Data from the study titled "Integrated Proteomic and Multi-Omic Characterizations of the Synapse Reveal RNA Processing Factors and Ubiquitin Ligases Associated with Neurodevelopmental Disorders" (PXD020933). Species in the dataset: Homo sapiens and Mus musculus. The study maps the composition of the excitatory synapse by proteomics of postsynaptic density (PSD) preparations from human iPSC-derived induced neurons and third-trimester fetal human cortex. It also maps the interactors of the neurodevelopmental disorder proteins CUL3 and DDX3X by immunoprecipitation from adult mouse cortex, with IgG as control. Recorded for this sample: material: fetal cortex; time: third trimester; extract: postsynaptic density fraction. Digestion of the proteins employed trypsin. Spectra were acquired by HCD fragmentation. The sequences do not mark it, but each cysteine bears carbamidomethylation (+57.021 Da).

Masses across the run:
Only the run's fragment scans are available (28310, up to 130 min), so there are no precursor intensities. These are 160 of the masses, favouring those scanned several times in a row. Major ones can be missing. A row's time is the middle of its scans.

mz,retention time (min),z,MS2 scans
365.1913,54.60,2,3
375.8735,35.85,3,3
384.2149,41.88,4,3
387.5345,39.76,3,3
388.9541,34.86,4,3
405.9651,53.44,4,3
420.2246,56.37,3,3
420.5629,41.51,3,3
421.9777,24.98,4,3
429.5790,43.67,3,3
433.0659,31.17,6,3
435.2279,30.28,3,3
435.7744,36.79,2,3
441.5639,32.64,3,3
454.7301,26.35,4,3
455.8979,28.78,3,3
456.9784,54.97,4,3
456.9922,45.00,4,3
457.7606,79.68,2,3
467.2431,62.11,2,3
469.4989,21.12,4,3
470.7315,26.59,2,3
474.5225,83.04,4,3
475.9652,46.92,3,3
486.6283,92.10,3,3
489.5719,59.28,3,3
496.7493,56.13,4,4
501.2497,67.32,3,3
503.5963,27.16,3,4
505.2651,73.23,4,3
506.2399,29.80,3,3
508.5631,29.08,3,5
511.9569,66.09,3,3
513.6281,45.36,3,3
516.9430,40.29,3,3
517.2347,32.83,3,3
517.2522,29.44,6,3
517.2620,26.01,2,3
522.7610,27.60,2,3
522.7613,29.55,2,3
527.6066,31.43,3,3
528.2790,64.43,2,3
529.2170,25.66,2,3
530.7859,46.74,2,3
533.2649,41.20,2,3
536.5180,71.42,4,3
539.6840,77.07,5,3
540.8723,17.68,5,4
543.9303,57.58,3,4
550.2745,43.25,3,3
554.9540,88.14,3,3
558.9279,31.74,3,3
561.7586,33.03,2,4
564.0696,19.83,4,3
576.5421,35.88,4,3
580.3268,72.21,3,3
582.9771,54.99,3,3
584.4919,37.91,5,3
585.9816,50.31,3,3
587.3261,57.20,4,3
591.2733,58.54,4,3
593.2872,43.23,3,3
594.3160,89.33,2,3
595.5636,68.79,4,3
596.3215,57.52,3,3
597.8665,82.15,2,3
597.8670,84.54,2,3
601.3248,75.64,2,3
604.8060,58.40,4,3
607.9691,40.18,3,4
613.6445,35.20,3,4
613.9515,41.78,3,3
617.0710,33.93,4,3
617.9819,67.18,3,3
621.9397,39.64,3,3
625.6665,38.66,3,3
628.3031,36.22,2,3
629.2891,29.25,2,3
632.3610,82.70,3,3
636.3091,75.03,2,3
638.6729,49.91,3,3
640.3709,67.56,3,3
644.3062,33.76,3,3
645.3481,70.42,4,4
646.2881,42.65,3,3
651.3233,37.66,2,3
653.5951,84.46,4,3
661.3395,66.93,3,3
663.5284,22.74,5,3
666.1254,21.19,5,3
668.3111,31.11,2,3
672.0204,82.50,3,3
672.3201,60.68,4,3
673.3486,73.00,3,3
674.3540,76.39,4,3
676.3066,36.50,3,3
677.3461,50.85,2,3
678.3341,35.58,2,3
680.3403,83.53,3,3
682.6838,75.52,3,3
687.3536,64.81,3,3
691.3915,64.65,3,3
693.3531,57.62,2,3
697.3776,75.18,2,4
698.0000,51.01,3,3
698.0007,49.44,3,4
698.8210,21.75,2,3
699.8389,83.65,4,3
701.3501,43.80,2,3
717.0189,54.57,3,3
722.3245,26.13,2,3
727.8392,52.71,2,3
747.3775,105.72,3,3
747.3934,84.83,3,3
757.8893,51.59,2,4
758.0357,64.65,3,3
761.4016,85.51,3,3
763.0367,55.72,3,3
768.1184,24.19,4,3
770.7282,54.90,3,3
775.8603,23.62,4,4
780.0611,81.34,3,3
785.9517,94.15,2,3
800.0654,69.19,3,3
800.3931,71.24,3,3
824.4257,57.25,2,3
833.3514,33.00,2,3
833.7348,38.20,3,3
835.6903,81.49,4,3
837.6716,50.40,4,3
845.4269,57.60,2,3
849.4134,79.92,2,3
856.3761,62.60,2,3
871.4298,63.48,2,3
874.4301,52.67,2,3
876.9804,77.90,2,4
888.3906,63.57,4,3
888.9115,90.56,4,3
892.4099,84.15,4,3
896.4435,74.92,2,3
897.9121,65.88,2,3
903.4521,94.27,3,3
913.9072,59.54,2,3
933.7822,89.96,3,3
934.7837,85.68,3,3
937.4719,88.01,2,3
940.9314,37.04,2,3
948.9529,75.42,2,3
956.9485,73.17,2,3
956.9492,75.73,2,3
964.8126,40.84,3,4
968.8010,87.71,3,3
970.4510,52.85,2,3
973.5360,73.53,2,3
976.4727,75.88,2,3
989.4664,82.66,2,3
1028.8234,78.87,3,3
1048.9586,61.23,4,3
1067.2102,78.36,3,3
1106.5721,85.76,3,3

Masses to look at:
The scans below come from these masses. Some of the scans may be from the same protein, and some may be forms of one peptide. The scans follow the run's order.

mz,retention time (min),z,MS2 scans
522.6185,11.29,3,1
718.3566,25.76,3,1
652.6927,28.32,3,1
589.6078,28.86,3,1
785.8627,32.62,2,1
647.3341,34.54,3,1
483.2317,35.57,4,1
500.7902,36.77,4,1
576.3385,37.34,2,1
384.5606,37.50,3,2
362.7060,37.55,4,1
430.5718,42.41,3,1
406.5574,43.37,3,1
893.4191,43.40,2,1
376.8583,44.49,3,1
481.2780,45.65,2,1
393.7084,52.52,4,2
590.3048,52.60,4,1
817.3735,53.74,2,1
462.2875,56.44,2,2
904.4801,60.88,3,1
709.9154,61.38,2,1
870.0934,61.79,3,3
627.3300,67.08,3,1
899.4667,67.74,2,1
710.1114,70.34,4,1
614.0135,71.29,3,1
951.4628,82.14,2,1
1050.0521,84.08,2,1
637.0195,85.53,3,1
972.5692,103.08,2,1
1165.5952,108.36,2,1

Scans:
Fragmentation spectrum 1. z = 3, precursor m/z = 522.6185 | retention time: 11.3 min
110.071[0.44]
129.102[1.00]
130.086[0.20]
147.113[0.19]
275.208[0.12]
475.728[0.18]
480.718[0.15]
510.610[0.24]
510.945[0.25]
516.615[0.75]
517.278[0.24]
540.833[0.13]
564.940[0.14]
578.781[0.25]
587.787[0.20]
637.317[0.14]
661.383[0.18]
Annotation: no ion series assigned
Peptide candidates: unidentified

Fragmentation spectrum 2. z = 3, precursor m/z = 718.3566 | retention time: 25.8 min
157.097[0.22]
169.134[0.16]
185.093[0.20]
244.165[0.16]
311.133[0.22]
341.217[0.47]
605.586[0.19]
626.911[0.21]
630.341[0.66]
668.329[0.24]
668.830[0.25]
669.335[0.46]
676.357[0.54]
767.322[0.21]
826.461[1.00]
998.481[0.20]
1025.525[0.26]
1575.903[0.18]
Annotation:
157.097: b2
630.341: y6
826.461: y8
998.481: y19++
Peptide candidates:
1. GVDTEDAHKSNATPVPEVASK selected as M+1: low

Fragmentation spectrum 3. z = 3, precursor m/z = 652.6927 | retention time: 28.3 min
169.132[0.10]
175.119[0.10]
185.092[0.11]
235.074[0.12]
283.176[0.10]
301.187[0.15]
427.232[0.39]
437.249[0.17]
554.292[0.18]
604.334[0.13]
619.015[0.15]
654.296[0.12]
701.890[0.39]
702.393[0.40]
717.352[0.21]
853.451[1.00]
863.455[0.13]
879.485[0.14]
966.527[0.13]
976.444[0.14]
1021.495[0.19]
Annotation:
283.176: y3-H2O
301.187: y3
427.232: y9++
437.249: int PGPGK
554.292: b5
701.890: y15++
702.393: y15++ 13C
853.451: y9
879.485: y18++
966.527: y10
Peptide candidates:
1. TPVQQPGPGKIPAQQAGPGK: fairly high

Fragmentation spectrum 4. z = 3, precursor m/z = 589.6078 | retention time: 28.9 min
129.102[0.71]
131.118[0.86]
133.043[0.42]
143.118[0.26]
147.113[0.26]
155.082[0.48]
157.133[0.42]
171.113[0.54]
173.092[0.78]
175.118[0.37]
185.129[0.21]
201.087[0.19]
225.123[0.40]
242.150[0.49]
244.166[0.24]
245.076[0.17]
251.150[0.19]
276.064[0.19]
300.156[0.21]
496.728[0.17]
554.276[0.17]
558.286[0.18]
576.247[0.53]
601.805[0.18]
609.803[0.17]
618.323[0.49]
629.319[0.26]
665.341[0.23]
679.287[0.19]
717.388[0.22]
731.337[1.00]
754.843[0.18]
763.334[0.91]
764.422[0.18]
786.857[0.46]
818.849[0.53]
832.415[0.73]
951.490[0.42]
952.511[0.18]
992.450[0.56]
Annotation:
133.043: imm C(cam)
157.133: a2
175.118: y1
185.129: b2
242.150: b3
496.728: b9++
731.337: b7
763.334: y13++
818.849: y15-NH3++
Peptide candidates:
1. IAGDM(+15.99)RATCPAFNGNR: fairly high

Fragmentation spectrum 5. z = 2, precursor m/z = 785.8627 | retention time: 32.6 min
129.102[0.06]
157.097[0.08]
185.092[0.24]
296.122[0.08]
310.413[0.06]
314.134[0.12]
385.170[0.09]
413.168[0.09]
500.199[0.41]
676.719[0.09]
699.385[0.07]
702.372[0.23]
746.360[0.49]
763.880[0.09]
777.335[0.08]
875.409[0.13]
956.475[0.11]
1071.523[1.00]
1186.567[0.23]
Annotation:
157.097: a2
185.092: b2
296.122: b3-H2O
314.134: b3
385.170: b4
413.168: int PEAD
500.199: b5
746.360: y7
875.409: y8
1071.523: y10
Peptide candidates:
1. SPEADPVEPACGVSR: fairly high

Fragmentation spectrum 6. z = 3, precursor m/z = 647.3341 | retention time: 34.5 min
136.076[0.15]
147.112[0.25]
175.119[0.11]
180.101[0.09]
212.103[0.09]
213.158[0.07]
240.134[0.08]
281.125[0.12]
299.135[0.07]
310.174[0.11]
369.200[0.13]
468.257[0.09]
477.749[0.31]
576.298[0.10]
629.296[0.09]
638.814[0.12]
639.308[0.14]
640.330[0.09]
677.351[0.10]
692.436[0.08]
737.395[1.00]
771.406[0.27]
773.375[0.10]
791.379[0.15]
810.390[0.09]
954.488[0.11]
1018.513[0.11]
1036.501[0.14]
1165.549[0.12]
Annotation:
147.112: y1
212.103: int PN
281.125: int PNS-H2O
299.135: int PNS
369.200: y7++
468.257: y4
576.298: b5
737.395: y7
773.375: b7-H2O
791.379: b7
Peptide candidates:
1. HPPPFSQPNSIPTAPSHK selected as M+1: fairly high

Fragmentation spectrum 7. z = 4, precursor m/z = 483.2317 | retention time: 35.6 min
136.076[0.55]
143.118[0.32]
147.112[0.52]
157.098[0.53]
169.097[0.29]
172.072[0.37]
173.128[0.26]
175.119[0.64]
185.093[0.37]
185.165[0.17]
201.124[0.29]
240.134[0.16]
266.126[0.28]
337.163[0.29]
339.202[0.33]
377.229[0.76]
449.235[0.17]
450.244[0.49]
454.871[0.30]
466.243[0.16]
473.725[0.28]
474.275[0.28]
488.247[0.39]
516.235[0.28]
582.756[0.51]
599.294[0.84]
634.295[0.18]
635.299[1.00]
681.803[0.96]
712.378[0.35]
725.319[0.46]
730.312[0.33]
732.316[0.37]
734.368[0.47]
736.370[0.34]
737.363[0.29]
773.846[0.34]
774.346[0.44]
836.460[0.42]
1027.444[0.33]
Annotation:
136.076: imm Y
175.119: y1
454.871: y11+++
516.235: y13+++
582.756: y9++
681.803: y11++
725.319: y12++
732.316: y5
773.846: y13++
774.346: y13++ 13C
1027.444: y8
Peptide candidates:
1. VNGLPSPTHSAHCSFYR: fairly high

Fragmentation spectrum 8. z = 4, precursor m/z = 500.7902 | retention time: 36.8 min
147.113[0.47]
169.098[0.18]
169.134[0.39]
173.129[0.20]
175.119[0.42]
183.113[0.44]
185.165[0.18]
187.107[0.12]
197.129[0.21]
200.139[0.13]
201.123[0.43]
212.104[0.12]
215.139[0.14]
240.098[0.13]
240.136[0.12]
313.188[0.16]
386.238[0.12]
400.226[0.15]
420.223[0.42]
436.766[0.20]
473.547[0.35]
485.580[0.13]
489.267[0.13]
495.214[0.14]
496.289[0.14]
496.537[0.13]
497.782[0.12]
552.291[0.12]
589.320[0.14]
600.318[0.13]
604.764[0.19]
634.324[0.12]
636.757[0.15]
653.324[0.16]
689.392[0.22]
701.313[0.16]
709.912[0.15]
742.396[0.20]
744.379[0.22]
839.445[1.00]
Annotation:
147.113: y1
200.139: y2-H2O
201.123: y2-NH3
240.098: b2-H2O
240.136: int PAA
386.238: y4
420.223: y8++
496.289: precursor-H2O++++
496.537: precursor-NH3++++
709.912: y14++
742.396: y7
839.445: y8
Peptide candidates:
1. QEPVKPAVLAKPPVCPAAK: fairly high

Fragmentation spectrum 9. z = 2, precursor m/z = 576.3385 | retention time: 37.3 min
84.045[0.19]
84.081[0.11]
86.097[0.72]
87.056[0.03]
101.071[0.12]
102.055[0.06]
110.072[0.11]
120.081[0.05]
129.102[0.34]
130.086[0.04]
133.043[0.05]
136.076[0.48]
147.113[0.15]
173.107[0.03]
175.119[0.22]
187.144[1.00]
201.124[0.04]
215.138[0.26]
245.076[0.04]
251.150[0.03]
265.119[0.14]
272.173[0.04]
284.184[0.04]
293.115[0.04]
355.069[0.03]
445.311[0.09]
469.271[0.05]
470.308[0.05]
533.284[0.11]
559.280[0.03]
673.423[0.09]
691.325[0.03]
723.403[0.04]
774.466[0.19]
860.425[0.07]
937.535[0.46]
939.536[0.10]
Annotation:
84.081: imm K-NH3
86.097: imm L/I
129.102: y1-H2O
130.086: y1-NH3
136.076: imm Y
147.113: y1
187.144: a2
215.138: b2
265.119: int YT
445.311: y4
469.271: y8++
673.423: y6
774.466: y7
937.535: y8
Peptide candidates:
1. TIYTIDGLKK: high

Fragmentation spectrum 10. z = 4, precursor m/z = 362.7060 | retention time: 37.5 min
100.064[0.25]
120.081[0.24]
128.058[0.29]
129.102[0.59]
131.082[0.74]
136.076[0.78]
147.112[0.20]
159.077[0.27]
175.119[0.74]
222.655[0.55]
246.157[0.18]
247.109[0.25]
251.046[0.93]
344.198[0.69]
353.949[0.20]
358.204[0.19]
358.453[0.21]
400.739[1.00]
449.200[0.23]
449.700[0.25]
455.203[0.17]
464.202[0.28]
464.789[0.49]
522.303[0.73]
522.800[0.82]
Annotation:
136.076: imm Y
175.119: y1
222.655: y3++
344.198: y5++
358.204: precursor-H2O++++
358.453: precursor-NH3++++
400.739: y6++
464.789: y7++
522.303: y8++
522.800: y8++ 13C
Peptide candidates:
1. QYIDKLNELRR: high

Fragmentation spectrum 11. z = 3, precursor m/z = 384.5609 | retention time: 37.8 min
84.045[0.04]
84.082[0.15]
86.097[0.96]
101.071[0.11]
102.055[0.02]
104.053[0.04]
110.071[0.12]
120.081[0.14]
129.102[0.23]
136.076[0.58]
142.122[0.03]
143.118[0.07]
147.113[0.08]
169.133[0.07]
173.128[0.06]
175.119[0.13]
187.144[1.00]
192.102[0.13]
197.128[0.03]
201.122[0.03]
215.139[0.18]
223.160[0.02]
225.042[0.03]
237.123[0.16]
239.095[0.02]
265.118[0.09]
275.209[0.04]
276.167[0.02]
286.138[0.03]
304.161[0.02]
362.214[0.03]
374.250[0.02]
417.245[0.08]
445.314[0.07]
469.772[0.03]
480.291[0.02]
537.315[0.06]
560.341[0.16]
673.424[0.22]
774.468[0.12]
The same neutral mass as scan 9, at another charge and at about the same time. The peaks in common include that scan's b2, y1, y4, y6 and y7.
Annotation:
84.082: imm K-NH3
86.097: imm L/I
129.102: y1-H2O
136.076: imm Y
147.113: y1
187.144: a2
197.128: b2-H2O
215.139: b2
223.160: y4++
237.123: int YT-CO
265.118: int YT
275.209: y2
286.138: int IDG
445.314: y4
560.341: y5
673.424: y6
774.468: y7
Peptide candidates:
1. TIYTIDGLKK: high

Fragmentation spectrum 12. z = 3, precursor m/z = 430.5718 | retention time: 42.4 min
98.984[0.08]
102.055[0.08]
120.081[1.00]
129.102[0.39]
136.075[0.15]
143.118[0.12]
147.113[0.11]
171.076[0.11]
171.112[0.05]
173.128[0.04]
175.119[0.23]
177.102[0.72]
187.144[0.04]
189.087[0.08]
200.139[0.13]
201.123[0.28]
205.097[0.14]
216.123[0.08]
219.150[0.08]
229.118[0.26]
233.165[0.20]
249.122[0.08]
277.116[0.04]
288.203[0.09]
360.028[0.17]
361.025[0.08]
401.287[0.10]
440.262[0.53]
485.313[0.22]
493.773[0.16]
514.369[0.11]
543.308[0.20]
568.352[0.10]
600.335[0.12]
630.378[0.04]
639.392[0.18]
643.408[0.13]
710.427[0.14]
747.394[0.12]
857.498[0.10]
Annotation:
102.055: imm E
120.081: imm F
175.119: y1
177.102: a2
200.139: int AK
201.123: int VE-CO
205.097: b2
229.118: int VE
249.122: int EF-CO
277.116: int EF
440.262: y4
493.773: y9++
543.308: y10++
568.352: y5
639.392: y6
710.427: y7
857.498: y8
Peptide candidates:
1. GFVEFAAKPPAR: high

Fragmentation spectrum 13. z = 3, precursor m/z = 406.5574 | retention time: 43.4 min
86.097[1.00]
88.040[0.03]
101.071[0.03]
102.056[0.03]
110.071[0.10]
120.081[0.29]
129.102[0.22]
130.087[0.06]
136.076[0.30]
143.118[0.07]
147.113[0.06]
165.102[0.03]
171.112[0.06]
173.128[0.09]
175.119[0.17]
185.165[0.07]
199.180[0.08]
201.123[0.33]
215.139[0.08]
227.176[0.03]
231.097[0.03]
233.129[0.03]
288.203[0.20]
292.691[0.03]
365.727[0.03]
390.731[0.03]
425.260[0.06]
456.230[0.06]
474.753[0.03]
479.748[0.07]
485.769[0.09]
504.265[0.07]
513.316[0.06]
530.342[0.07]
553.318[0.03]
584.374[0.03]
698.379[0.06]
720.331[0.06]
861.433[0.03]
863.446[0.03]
Annotation:
86.097: imm L/I
88.040: a1
102.056: imm E
175.119: y1
201.123: a2
288.203: y2
365.727: y6++
456.230: b8-H2O++
485.769: y8-H2O++
513.316: y4-NH3
530.342: y4
Peptide candidates:
1. DLEESINKIR selected as M+1: medium

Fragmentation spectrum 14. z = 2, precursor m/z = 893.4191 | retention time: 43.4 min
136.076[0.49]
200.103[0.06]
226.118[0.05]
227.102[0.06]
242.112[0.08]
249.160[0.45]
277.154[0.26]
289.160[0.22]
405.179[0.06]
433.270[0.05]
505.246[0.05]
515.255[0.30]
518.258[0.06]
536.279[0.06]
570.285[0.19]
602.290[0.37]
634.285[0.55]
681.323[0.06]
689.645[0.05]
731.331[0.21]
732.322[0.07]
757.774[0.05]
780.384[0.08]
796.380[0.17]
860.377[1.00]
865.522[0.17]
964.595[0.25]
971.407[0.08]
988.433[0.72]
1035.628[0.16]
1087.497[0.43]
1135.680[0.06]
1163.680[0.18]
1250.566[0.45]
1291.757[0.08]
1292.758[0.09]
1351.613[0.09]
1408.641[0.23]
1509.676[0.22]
Annotation:
136.076: imm Y
227.102: int PE
249.160: a2
277.154: b2
289.160: y3
515.255: y5
518.258: b5-H2O
536.279: b5
602.290: y6
681.323: b6-H2O
731.331: y7
780.384: b7-H2O
860.377: y8
971.407: y9-NH3
988.433: y9
1087.497: y10
1250.566: y11
1351.613: y12
1408.641: y13
1509.676: y14
Peptide candidates:
1. YLTGTYVQEESPEGGR: high

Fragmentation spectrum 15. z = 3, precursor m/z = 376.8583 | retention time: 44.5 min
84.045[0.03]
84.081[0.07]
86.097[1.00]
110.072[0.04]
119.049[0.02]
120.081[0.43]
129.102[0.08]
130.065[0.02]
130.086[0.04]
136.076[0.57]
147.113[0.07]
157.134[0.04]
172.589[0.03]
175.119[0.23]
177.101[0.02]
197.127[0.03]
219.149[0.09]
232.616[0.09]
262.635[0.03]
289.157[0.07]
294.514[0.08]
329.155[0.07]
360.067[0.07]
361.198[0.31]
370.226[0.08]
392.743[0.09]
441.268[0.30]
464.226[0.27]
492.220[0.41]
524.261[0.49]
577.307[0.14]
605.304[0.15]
Annotation:
86.097: imm L/I
136.076: imm Y
172.589: y2-NH3++
175.119: y1
262.635: y3++
329.155: b3
361.198: y2
464.226: a4
492.220: b4
524.261: y3
577.307: a5
605.304: b5
Peptide candidates:
1. DRGYIYWR: high

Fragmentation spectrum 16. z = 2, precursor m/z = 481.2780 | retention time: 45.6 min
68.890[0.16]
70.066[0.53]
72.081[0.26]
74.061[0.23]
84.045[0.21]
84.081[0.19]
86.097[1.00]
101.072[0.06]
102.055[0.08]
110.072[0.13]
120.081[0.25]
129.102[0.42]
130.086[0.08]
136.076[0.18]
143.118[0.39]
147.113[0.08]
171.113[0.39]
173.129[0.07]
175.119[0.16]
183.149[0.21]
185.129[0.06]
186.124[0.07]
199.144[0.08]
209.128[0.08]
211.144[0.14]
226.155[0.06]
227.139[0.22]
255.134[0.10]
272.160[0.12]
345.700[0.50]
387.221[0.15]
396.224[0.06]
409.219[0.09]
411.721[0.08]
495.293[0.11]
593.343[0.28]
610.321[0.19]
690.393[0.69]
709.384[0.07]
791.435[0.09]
Annotation:
70.066: imm P
74.061: imm T
86.097: imm L/I
136.076: imm Y
143.118: a2
171.113: b2
175.119: y1
183.149: int PL-CO
185.129: int LA
211.144: int PL
272.160: b3
345.700: y6++
387.221: y7-H2O++
396.224: y7++
409.219: y3
593.343: y5
690.393: y6
791.435: y7
Peptide candidates:
1. GLTPLAYAR: high

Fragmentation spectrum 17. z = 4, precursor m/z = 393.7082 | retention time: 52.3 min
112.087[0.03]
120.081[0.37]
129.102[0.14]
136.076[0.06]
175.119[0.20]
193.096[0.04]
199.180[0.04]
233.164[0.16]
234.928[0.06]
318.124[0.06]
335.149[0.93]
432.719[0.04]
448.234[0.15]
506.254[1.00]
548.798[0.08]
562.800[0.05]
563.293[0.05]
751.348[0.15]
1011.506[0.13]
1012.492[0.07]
Annotation:
112.087: imm R-NH3
120.081: imm F
175.119: y1
233.164: a2
318.124: y2-NH3
335.149: y2
448.234: y3
506.254: b8++
562.800: b9++
1011.506: b8
Peptide candidates:
1. FLNRHDLDLICR: fairly high

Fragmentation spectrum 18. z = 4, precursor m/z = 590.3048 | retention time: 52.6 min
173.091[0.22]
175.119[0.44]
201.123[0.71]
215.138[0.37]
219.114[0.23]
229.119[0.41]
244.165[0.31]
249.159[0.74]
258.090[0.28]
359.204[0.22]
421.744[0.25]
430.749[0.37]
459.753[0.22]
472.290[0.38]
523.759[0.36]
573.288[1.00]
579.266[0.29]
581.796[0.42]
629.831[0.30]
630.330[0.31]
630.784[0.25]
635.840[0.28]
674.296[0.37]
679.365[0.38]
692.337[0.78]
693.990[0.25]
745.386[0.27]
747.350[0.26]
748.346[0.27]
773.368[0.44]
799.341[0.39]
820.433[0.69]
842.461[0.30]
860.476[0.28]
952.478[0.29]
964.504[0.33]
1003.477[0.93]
Annotation:
175.119: y1
359.204: y3
472.290: y4
523.759: y9++
573.288: y10++
629.831: y11++
630.330: y11++ 13C
674.296: b6
679.365: y12++
747.350: y6
773.368: b7
Peptide candidates:
1. VKDSEDVPMVLVGNKCDLPSR: fairly high

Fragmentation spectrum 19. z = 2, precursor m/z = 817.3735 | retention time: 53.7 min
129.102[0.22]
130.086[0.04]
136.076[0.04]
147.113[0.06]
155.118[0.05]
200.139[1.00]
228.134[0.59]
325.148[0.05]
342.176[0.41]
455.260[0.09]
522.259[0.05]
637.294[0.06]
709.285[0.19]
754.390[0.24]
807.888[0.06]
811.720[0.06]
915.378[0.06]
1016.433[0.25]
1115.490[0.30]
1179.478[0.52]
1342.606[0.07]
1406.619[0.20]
Annotation:
129.102: y1-H2O
130.086: y1-NH3
136.076: imm Y
147.113: y1
200.139: a2
228.134: b2
325.148: b3-NH3
342.176: b3
455.260: b4
522.259: y4
637.294: y5
915.378: y7
1016.433: y8
1115.490: y9-CH4SO
1179.478: y9
1406.619: y11
Peptide candidates:
1. NINIYTYDDM(+15.99)EVK: high

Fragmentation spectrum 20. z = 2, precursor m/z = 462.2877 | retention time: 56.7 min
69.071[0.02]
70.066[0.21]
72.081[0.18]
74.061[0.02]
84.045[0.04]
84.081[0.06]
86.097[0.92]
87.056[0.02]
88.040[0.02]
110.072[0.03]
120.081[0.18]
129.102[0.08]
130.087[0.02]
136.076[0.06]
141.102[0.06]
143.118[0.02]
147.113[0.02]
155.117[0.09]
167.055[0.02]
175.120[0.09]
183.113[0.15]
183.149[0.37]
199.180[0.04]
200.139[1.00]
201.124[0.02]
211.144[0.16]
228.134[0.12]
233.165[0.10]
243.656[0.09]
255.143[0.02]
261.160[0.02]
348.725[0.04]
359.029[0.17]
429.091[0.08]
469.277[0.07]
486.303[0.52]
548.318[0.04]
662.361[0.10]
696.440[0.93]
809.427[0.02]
Annotation:
70.066: imm P
74.061: imm T
86.097: imm L/I
87.056: a1
175.120: y1
183.149: int IP-CO
200.139: a2
211.144: int IP
228.134: b2
243.656: y4++
348.725: y6++
469.277: y4-NH3
486.303: y4
696.440: y6
Peptide candidates:
1. NIPIPTLR: medium

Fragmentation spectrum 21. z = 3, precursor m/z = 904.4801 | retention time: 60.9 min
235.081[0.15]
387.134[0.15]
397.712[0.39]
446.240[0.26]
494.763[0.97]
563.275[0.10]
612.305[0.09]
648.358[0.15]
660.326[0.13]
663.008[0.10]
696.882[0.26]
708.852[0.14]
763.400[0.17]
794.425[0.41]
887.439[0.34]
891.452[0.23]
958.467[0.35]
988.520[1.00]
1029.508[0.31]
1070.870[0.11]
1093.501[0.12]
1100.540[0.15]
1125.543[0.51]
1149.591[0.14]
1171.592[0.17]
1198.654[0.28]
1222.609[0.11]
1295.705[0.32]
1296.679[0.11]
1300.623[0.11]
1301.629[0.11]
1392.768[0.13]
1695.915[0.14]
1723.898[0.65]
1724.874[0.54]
Annotation:
397.712: y7++
446.240: y8++
494.763: y9++
563.275: b10++
648.358: y12++
660.326: b12++
696.882: y13++
708.852: b13++
794.425: y7
891.452: y8
988.520: y9
1125.543: b10
1149.591: y21++
1198.654: y11
1222.609: b11
1295.705: y12
1301.629: b12-H2O
1392.768: y13
1723.898: b16
Peptide candidates:
1. AGWVDNTRPQPPPPPLPPPPEAQPR: fairly high

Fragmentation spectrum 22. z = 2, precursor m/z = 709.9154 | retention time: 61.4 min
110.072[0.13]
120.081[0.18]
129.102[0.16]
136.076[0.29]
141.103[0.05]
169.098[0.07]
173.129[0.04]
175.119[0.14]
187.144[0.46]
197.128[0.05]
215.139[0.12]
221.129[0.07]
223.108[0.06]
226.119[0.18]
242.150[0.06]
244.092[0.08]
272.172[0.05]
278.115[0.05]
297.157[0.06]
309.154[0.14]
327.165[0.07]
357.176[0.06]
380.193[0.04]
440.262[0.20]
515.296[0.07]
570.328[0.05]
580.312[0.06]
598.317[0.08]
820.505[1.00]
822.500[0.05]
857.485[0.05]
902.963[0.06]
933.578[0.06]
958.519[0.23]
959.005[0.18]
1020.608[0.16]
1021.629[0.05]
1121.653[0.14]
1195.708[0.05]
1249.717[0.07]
Annotation:
141.103: a2
169.098: b2
175.119: y1
197.128: int PV
226.119: b3
272.172: y2
297.157: b4
327.165: int PGAT
380.193: b5-H2O
440.262: y4
570.328: a7
580.312: b7-H2O
598.317: b7
820.505: y8
933.578: y9
1020.608: y10
1121.653: y11
1249.717: y13
Peptide candidates:
1. APGATSLPVAIPAPR selected as M+1: high

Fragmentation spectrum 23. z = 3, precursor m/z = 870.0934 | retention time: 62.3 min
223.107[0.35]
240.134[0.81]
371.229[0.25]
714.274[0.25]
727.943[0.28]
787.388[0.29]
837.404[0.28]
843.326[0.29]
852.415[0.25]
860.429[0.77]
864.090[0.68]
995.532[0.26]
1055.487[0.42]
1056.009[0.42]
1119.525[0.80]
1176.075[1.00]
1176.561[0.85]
Annotation:
240.134: b2-H2O
371.229: b3
852.415: y14-NH3++
864.090: precursor-H2O+++
1055.487: y17++
1119.525: y18++
1176.075: y19++
1176.561: y10-H2O
Peptide candidates:
1. EKLQEEMLQREEAENTLQSFR: very low

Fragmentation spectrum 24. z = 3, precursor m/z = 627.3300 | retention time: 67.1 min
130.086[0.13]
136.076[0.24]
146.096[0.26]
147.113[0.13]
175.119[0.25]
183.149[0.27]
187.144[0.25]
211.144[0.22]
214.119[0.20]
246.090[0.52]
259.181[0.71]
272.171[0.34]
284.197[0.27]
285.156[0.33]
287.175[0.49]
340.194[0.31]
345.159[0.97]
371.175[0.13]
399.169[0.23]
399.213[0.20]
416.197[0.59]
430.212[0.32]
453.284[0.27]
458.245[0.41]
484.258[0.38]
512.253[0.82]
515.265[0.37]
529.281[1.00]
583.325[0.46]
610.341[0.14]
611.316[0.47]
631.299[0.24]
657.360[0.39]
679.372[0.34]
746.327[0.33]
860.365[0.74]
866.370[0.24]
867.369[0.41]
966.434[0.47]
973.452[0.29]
Annotation:
175.119: y1
272.171: y2
631.299: y5
679.372: b7-H2O
746.327: y6
860.365: y7
973.452: y8
Peptide candidates:
1. QASPLISPLLNDQACPR: fairly high

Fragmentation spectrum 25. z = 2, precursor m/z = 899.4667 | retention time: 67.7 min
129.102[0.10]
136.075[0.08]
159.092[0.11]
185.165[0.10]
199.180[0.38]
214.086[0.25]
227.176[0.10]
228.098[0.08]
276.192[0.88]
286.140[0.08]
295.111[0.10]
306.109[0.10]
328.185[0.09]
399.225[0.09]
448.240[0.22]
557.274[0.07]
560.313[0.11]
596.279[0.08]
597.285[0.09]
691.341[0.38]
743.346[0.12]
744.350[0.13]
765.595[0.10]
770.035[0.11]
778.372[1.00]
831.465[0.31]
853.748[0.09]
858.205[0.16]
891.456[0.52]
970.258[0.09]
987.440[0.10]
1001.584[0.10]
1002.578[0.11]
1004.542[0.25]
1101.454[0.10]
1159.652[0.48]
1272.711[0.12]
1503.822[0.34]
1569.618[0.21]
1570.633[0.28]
Annotation:
295.111: b2
560.313: y5
831.465: y8
1001.584: y10
1002.578: y10 13C
1159.652: y12
1272.711: y13
1503.822: y16
Peptide candidates:
1. FM(+15.99)GSSLGTGLGTLGNTIR: fairly high

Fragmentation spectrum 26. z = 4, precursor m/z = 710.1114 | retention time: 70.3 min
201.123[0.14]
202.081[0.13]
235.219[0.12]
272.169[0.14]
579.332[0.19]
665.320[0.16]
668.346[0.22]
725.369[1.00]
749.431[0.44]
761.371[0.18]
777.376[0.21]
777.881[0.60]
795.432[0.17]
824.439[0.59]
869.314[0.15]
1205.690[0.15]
Annotation:
201.123: int VT
668.346: y6
725.369: y7
761.371: b16-H2O++
777.376: y15++
777.881: y15++ 13C
795.432: b8
824.439: y8
Peptide candidates:
1. KDPQGLGVTSDAIADACQALVGPTAHSR selected as M+2: low

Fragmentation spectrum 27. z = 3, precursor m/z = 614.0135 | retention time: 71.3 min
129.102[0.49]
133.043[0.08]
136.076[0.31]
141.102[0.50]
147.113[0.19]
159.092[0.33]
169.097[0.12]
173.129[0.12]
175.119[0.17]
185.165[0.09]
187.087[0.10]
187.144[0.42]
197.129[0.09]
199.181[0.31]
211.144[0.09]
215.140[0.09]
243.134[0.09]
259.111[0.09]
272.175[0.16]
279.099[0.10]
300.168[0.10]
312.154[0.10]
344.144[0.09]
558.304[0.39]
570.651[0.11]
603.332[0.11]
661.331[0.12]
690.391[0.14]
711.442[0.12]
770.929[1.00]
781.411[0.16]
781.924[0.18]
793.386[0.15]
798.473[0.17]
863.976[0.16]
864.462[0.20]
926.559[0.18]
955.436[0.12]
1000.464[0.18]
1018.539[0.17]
Annotation:
129.102: y1-H2O
147.113: y1
159.092: imm W
272.175: a2
300.168: b2
711.442: y7
770.929: y15++
798.473: y8
863.976: y16++
926.559: y9
Peptide candidates:
1. LWGDVTEIKSPILSGPK: fairly high

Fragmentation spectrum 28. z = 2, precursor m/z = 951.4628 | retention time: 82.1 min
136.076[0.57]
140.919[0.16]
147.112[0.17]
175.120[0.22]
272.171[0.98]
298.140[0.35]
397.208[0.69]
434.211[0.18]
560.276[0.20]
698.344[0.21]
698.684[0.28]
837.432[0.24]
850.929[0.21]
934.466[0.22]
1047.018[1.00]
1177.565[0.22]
Annotation: no ion series assigned
Peptide candidates: unassigned

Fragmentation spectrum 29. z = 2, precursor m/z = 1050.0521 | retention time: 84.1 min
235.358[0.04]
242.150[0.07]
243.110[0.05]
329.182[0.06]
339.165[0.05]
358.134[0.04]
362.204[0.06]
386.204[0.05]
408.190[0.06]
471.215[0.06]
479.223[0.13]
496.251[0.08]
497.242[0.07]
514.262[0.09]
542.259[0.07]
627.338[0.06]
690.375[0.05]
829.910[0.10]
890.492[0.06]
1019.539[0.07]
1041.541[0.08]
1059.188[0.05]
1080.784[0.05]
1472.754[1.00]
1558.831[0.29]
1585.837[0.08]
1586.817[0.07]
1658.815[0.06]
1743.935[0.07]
Annotation:
242.150: b2
329.182: int LTGG
339.165: b3-NH3
362.204: y4
386.204: int LNSA
496.251: b5-H2O
497.242: b5-NH3
514.262: b5
627.338: b6
690.375: y8
890.492: y10
1019.539: y11
1041.541: precursor-NH3++
1472.754: y15
1585.837: y16
1743.935: y18
Peptide candidates:
1. QLNSALPQDIESLTGGLAGSK: fairly high

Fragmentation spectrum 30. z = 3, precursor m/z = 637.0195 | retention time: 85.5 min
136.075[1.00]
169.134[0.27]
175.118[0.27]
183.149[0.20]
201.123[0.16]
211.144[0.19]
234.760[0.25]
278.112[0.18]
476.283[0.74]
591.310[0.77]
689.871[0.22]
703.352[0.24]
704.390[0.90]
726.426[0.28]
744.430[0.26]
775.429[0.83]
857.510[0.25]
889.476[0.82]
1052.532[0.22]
Annotation:
136.075: imm Y
175.118: y1
183.149: int PL-CO
201.123: int SL
211.144: int PL
278.112: int YN
476.283: y4
591.310: y5
704.390: y6
726.426: b6-H2O
744.430: b6
775.429: y7
857.510: b7
889.476: y8
1052.532: y9
Peptide candidates:
1. EYKPLIIYNAIDSLTR: high

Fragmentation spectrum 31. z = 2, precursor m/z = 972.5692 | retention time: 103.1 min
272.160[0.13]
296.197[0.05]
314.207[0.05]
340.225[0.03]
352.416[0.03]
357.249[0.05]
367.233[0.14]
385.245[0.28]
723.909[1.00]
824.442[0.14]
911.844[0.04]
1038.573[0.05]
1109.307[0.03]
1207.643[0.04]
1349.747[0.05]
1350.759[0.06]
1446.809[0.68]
Annotation:
272.160: int SLA
296.197: b3-H2O
314.207: b3
357.249: a4
367.233: b4-H2O
385.245: b4
723.909: y14++
824.442: y8
1038.573: y10
1349.747: y13
1350.759: y13 13C
1446.809: y14
Peptide candidates:
1. LSLALPPLTLTPFPGPGPR: fairly high

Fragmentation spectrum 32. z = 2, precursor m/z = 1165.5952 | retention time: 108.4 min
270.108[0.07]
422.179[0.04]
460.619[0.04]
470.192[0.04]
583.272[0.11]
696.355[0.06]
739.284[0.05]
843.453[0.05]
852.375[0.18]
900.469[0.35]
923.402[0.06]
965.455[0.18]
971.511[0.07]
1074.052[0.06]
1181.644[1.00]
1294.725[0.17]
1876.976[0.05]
Annotation:
270.108: int PGD
470.192: int PQDE
583.272: int PQDEL
696.355: int PQDELL
843.453: y7
900.469: y8
971.511: y9
1181.644: y11
1294.725: y12
1876.976: y17
Peptide candidates:
1. (+42.01)-AAPGDPQDELLPLAGPGSQWLR: fairly high

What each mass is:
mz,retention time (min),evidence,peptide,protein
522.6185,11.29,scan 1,unlabelled,-
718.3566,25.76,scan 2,GVDTEDAHKSNATPVPEVASK selected as M+1 (uncertain),"PPP1R9A, if the peptide is right"
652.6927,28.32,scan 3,TPVQQPGPGKIPAQQAGPGK,PCLO
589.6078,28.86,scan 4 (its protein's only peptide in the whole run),IAGDM(+15.99)RATCPAFNGNR,GVINP1 (rests on one peptide)
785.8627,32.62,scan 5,SPEADPVEPACGVSR,FAM110B
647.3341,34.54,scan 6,HPPPFSQPNSIPTAPSHK selected as M+1,CLASP1
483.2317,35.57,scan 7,VNGLPSPTHSAHCSFYR,DCLK1
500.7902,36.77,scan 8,QEPVKPAVLAKPPVCPAAK,FAM110B
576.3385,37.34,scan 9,TIYTIDGLKK,DCLK1
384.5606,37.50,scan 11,TIYTIDGLKK,DCLK1
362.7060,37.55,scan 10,QYIDKLNELRR,CCDC88A
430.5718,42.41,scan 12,GFVEFAAKPPAR,PSPC1
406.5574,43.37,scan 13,DLEESINKIR selected as M+1 (uncertain),"CLASP1, if the peptide is right"
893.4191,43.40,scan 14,YLTGTYVQEESPEGGR,AGAP3 (or a close relative)
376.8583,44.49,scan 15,DRGYIYWR,AP2B1 (or a close relative)
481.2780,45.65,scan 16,GLTPLAYAR,AGAP3
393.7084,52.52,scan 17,FLNRHDLDLICR,PPP1CB
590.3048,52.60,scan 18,VKDSEDVPMVLVGNKCDLPSR,KRAS
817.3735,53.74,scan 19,NINIYTYDDM(+15.99)EVK,STMN2
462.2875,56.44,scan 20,NIPIPTLR (uncertain),"TMOD2, if the peptide is right"
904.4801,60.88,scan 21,AGWVDNTRPQPPPPPLPPPPEAQPR,LMTK3
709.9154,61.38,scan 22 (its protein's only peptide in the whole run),APGATSLPVAIPAPR selected as M+1,APC2 (rests on one peptide)
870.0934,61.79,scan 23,EKLQEEMLQREEAENTLQSFR (only a guess),"VIM, if the peptide is right"
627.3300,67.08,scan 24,QASPLISPLLNDQACPR,FARP1
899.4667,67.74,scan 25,FM(+15.99)GSSLGTGLGTLGNTIR,PCLO
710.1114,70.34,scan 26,KDPQGLGVTSDAIADACQALVGPTAHSR selected as M+2 (uncertain),"HECTD4, if the peptide is right"
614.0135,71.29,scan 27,LWGDVTEIKSPILSGPK,SHANK2
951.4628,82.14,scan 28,unlabelled,-
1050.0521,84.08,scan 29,QLNSALPQDIESLTGGLAGSK,PPFIA2
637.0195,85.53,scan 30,EYKPLIIYNAIDSLTR,GNAZ
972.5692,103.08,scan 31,LSLALPPLTLTPFPGPGPR,LMTK3
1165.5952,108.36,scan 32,(+42.01)-AAPGDPQDELLPLAGPGSQWLR,RTN1

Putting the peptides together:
- Scans 3 and 25: 2 peptides of Protein piccolo (PCLO, Q9Y6V0). These scans cover residues 439-458 and 4255-4272 of its 5142 residues.
- Scans 5 and 8: 2 peptides of Protein FAM110B (FAM110B, Q8TC76). These scans cover residues 72-90 and 238-252 of its 370 residues.
- Scans 7, 9 and 11: 2 peptides of Serine/threonine-protein kinase DCLK1 (DCLK1, O15075). These scans cover residues 27-43 and 107-116 of its 740 residues.
- Scans 14 and 16: 2 peptides of Arf-GAP with GTPase, ANK repeat and PH domain-containing protein 3 (AGAP3, Q96P47). These scans cover residues 111-126 and 819-827 of its 875 residues. 1 of the peptides could also come from a close relative.
- Scans 21 and 31: 2 peptides of Serine/threonine-protein kinase LMTK3 (LMTK3, Q96Q04). These scans cover residues 1135-1159 and 1231-1249 of its 1460 residues.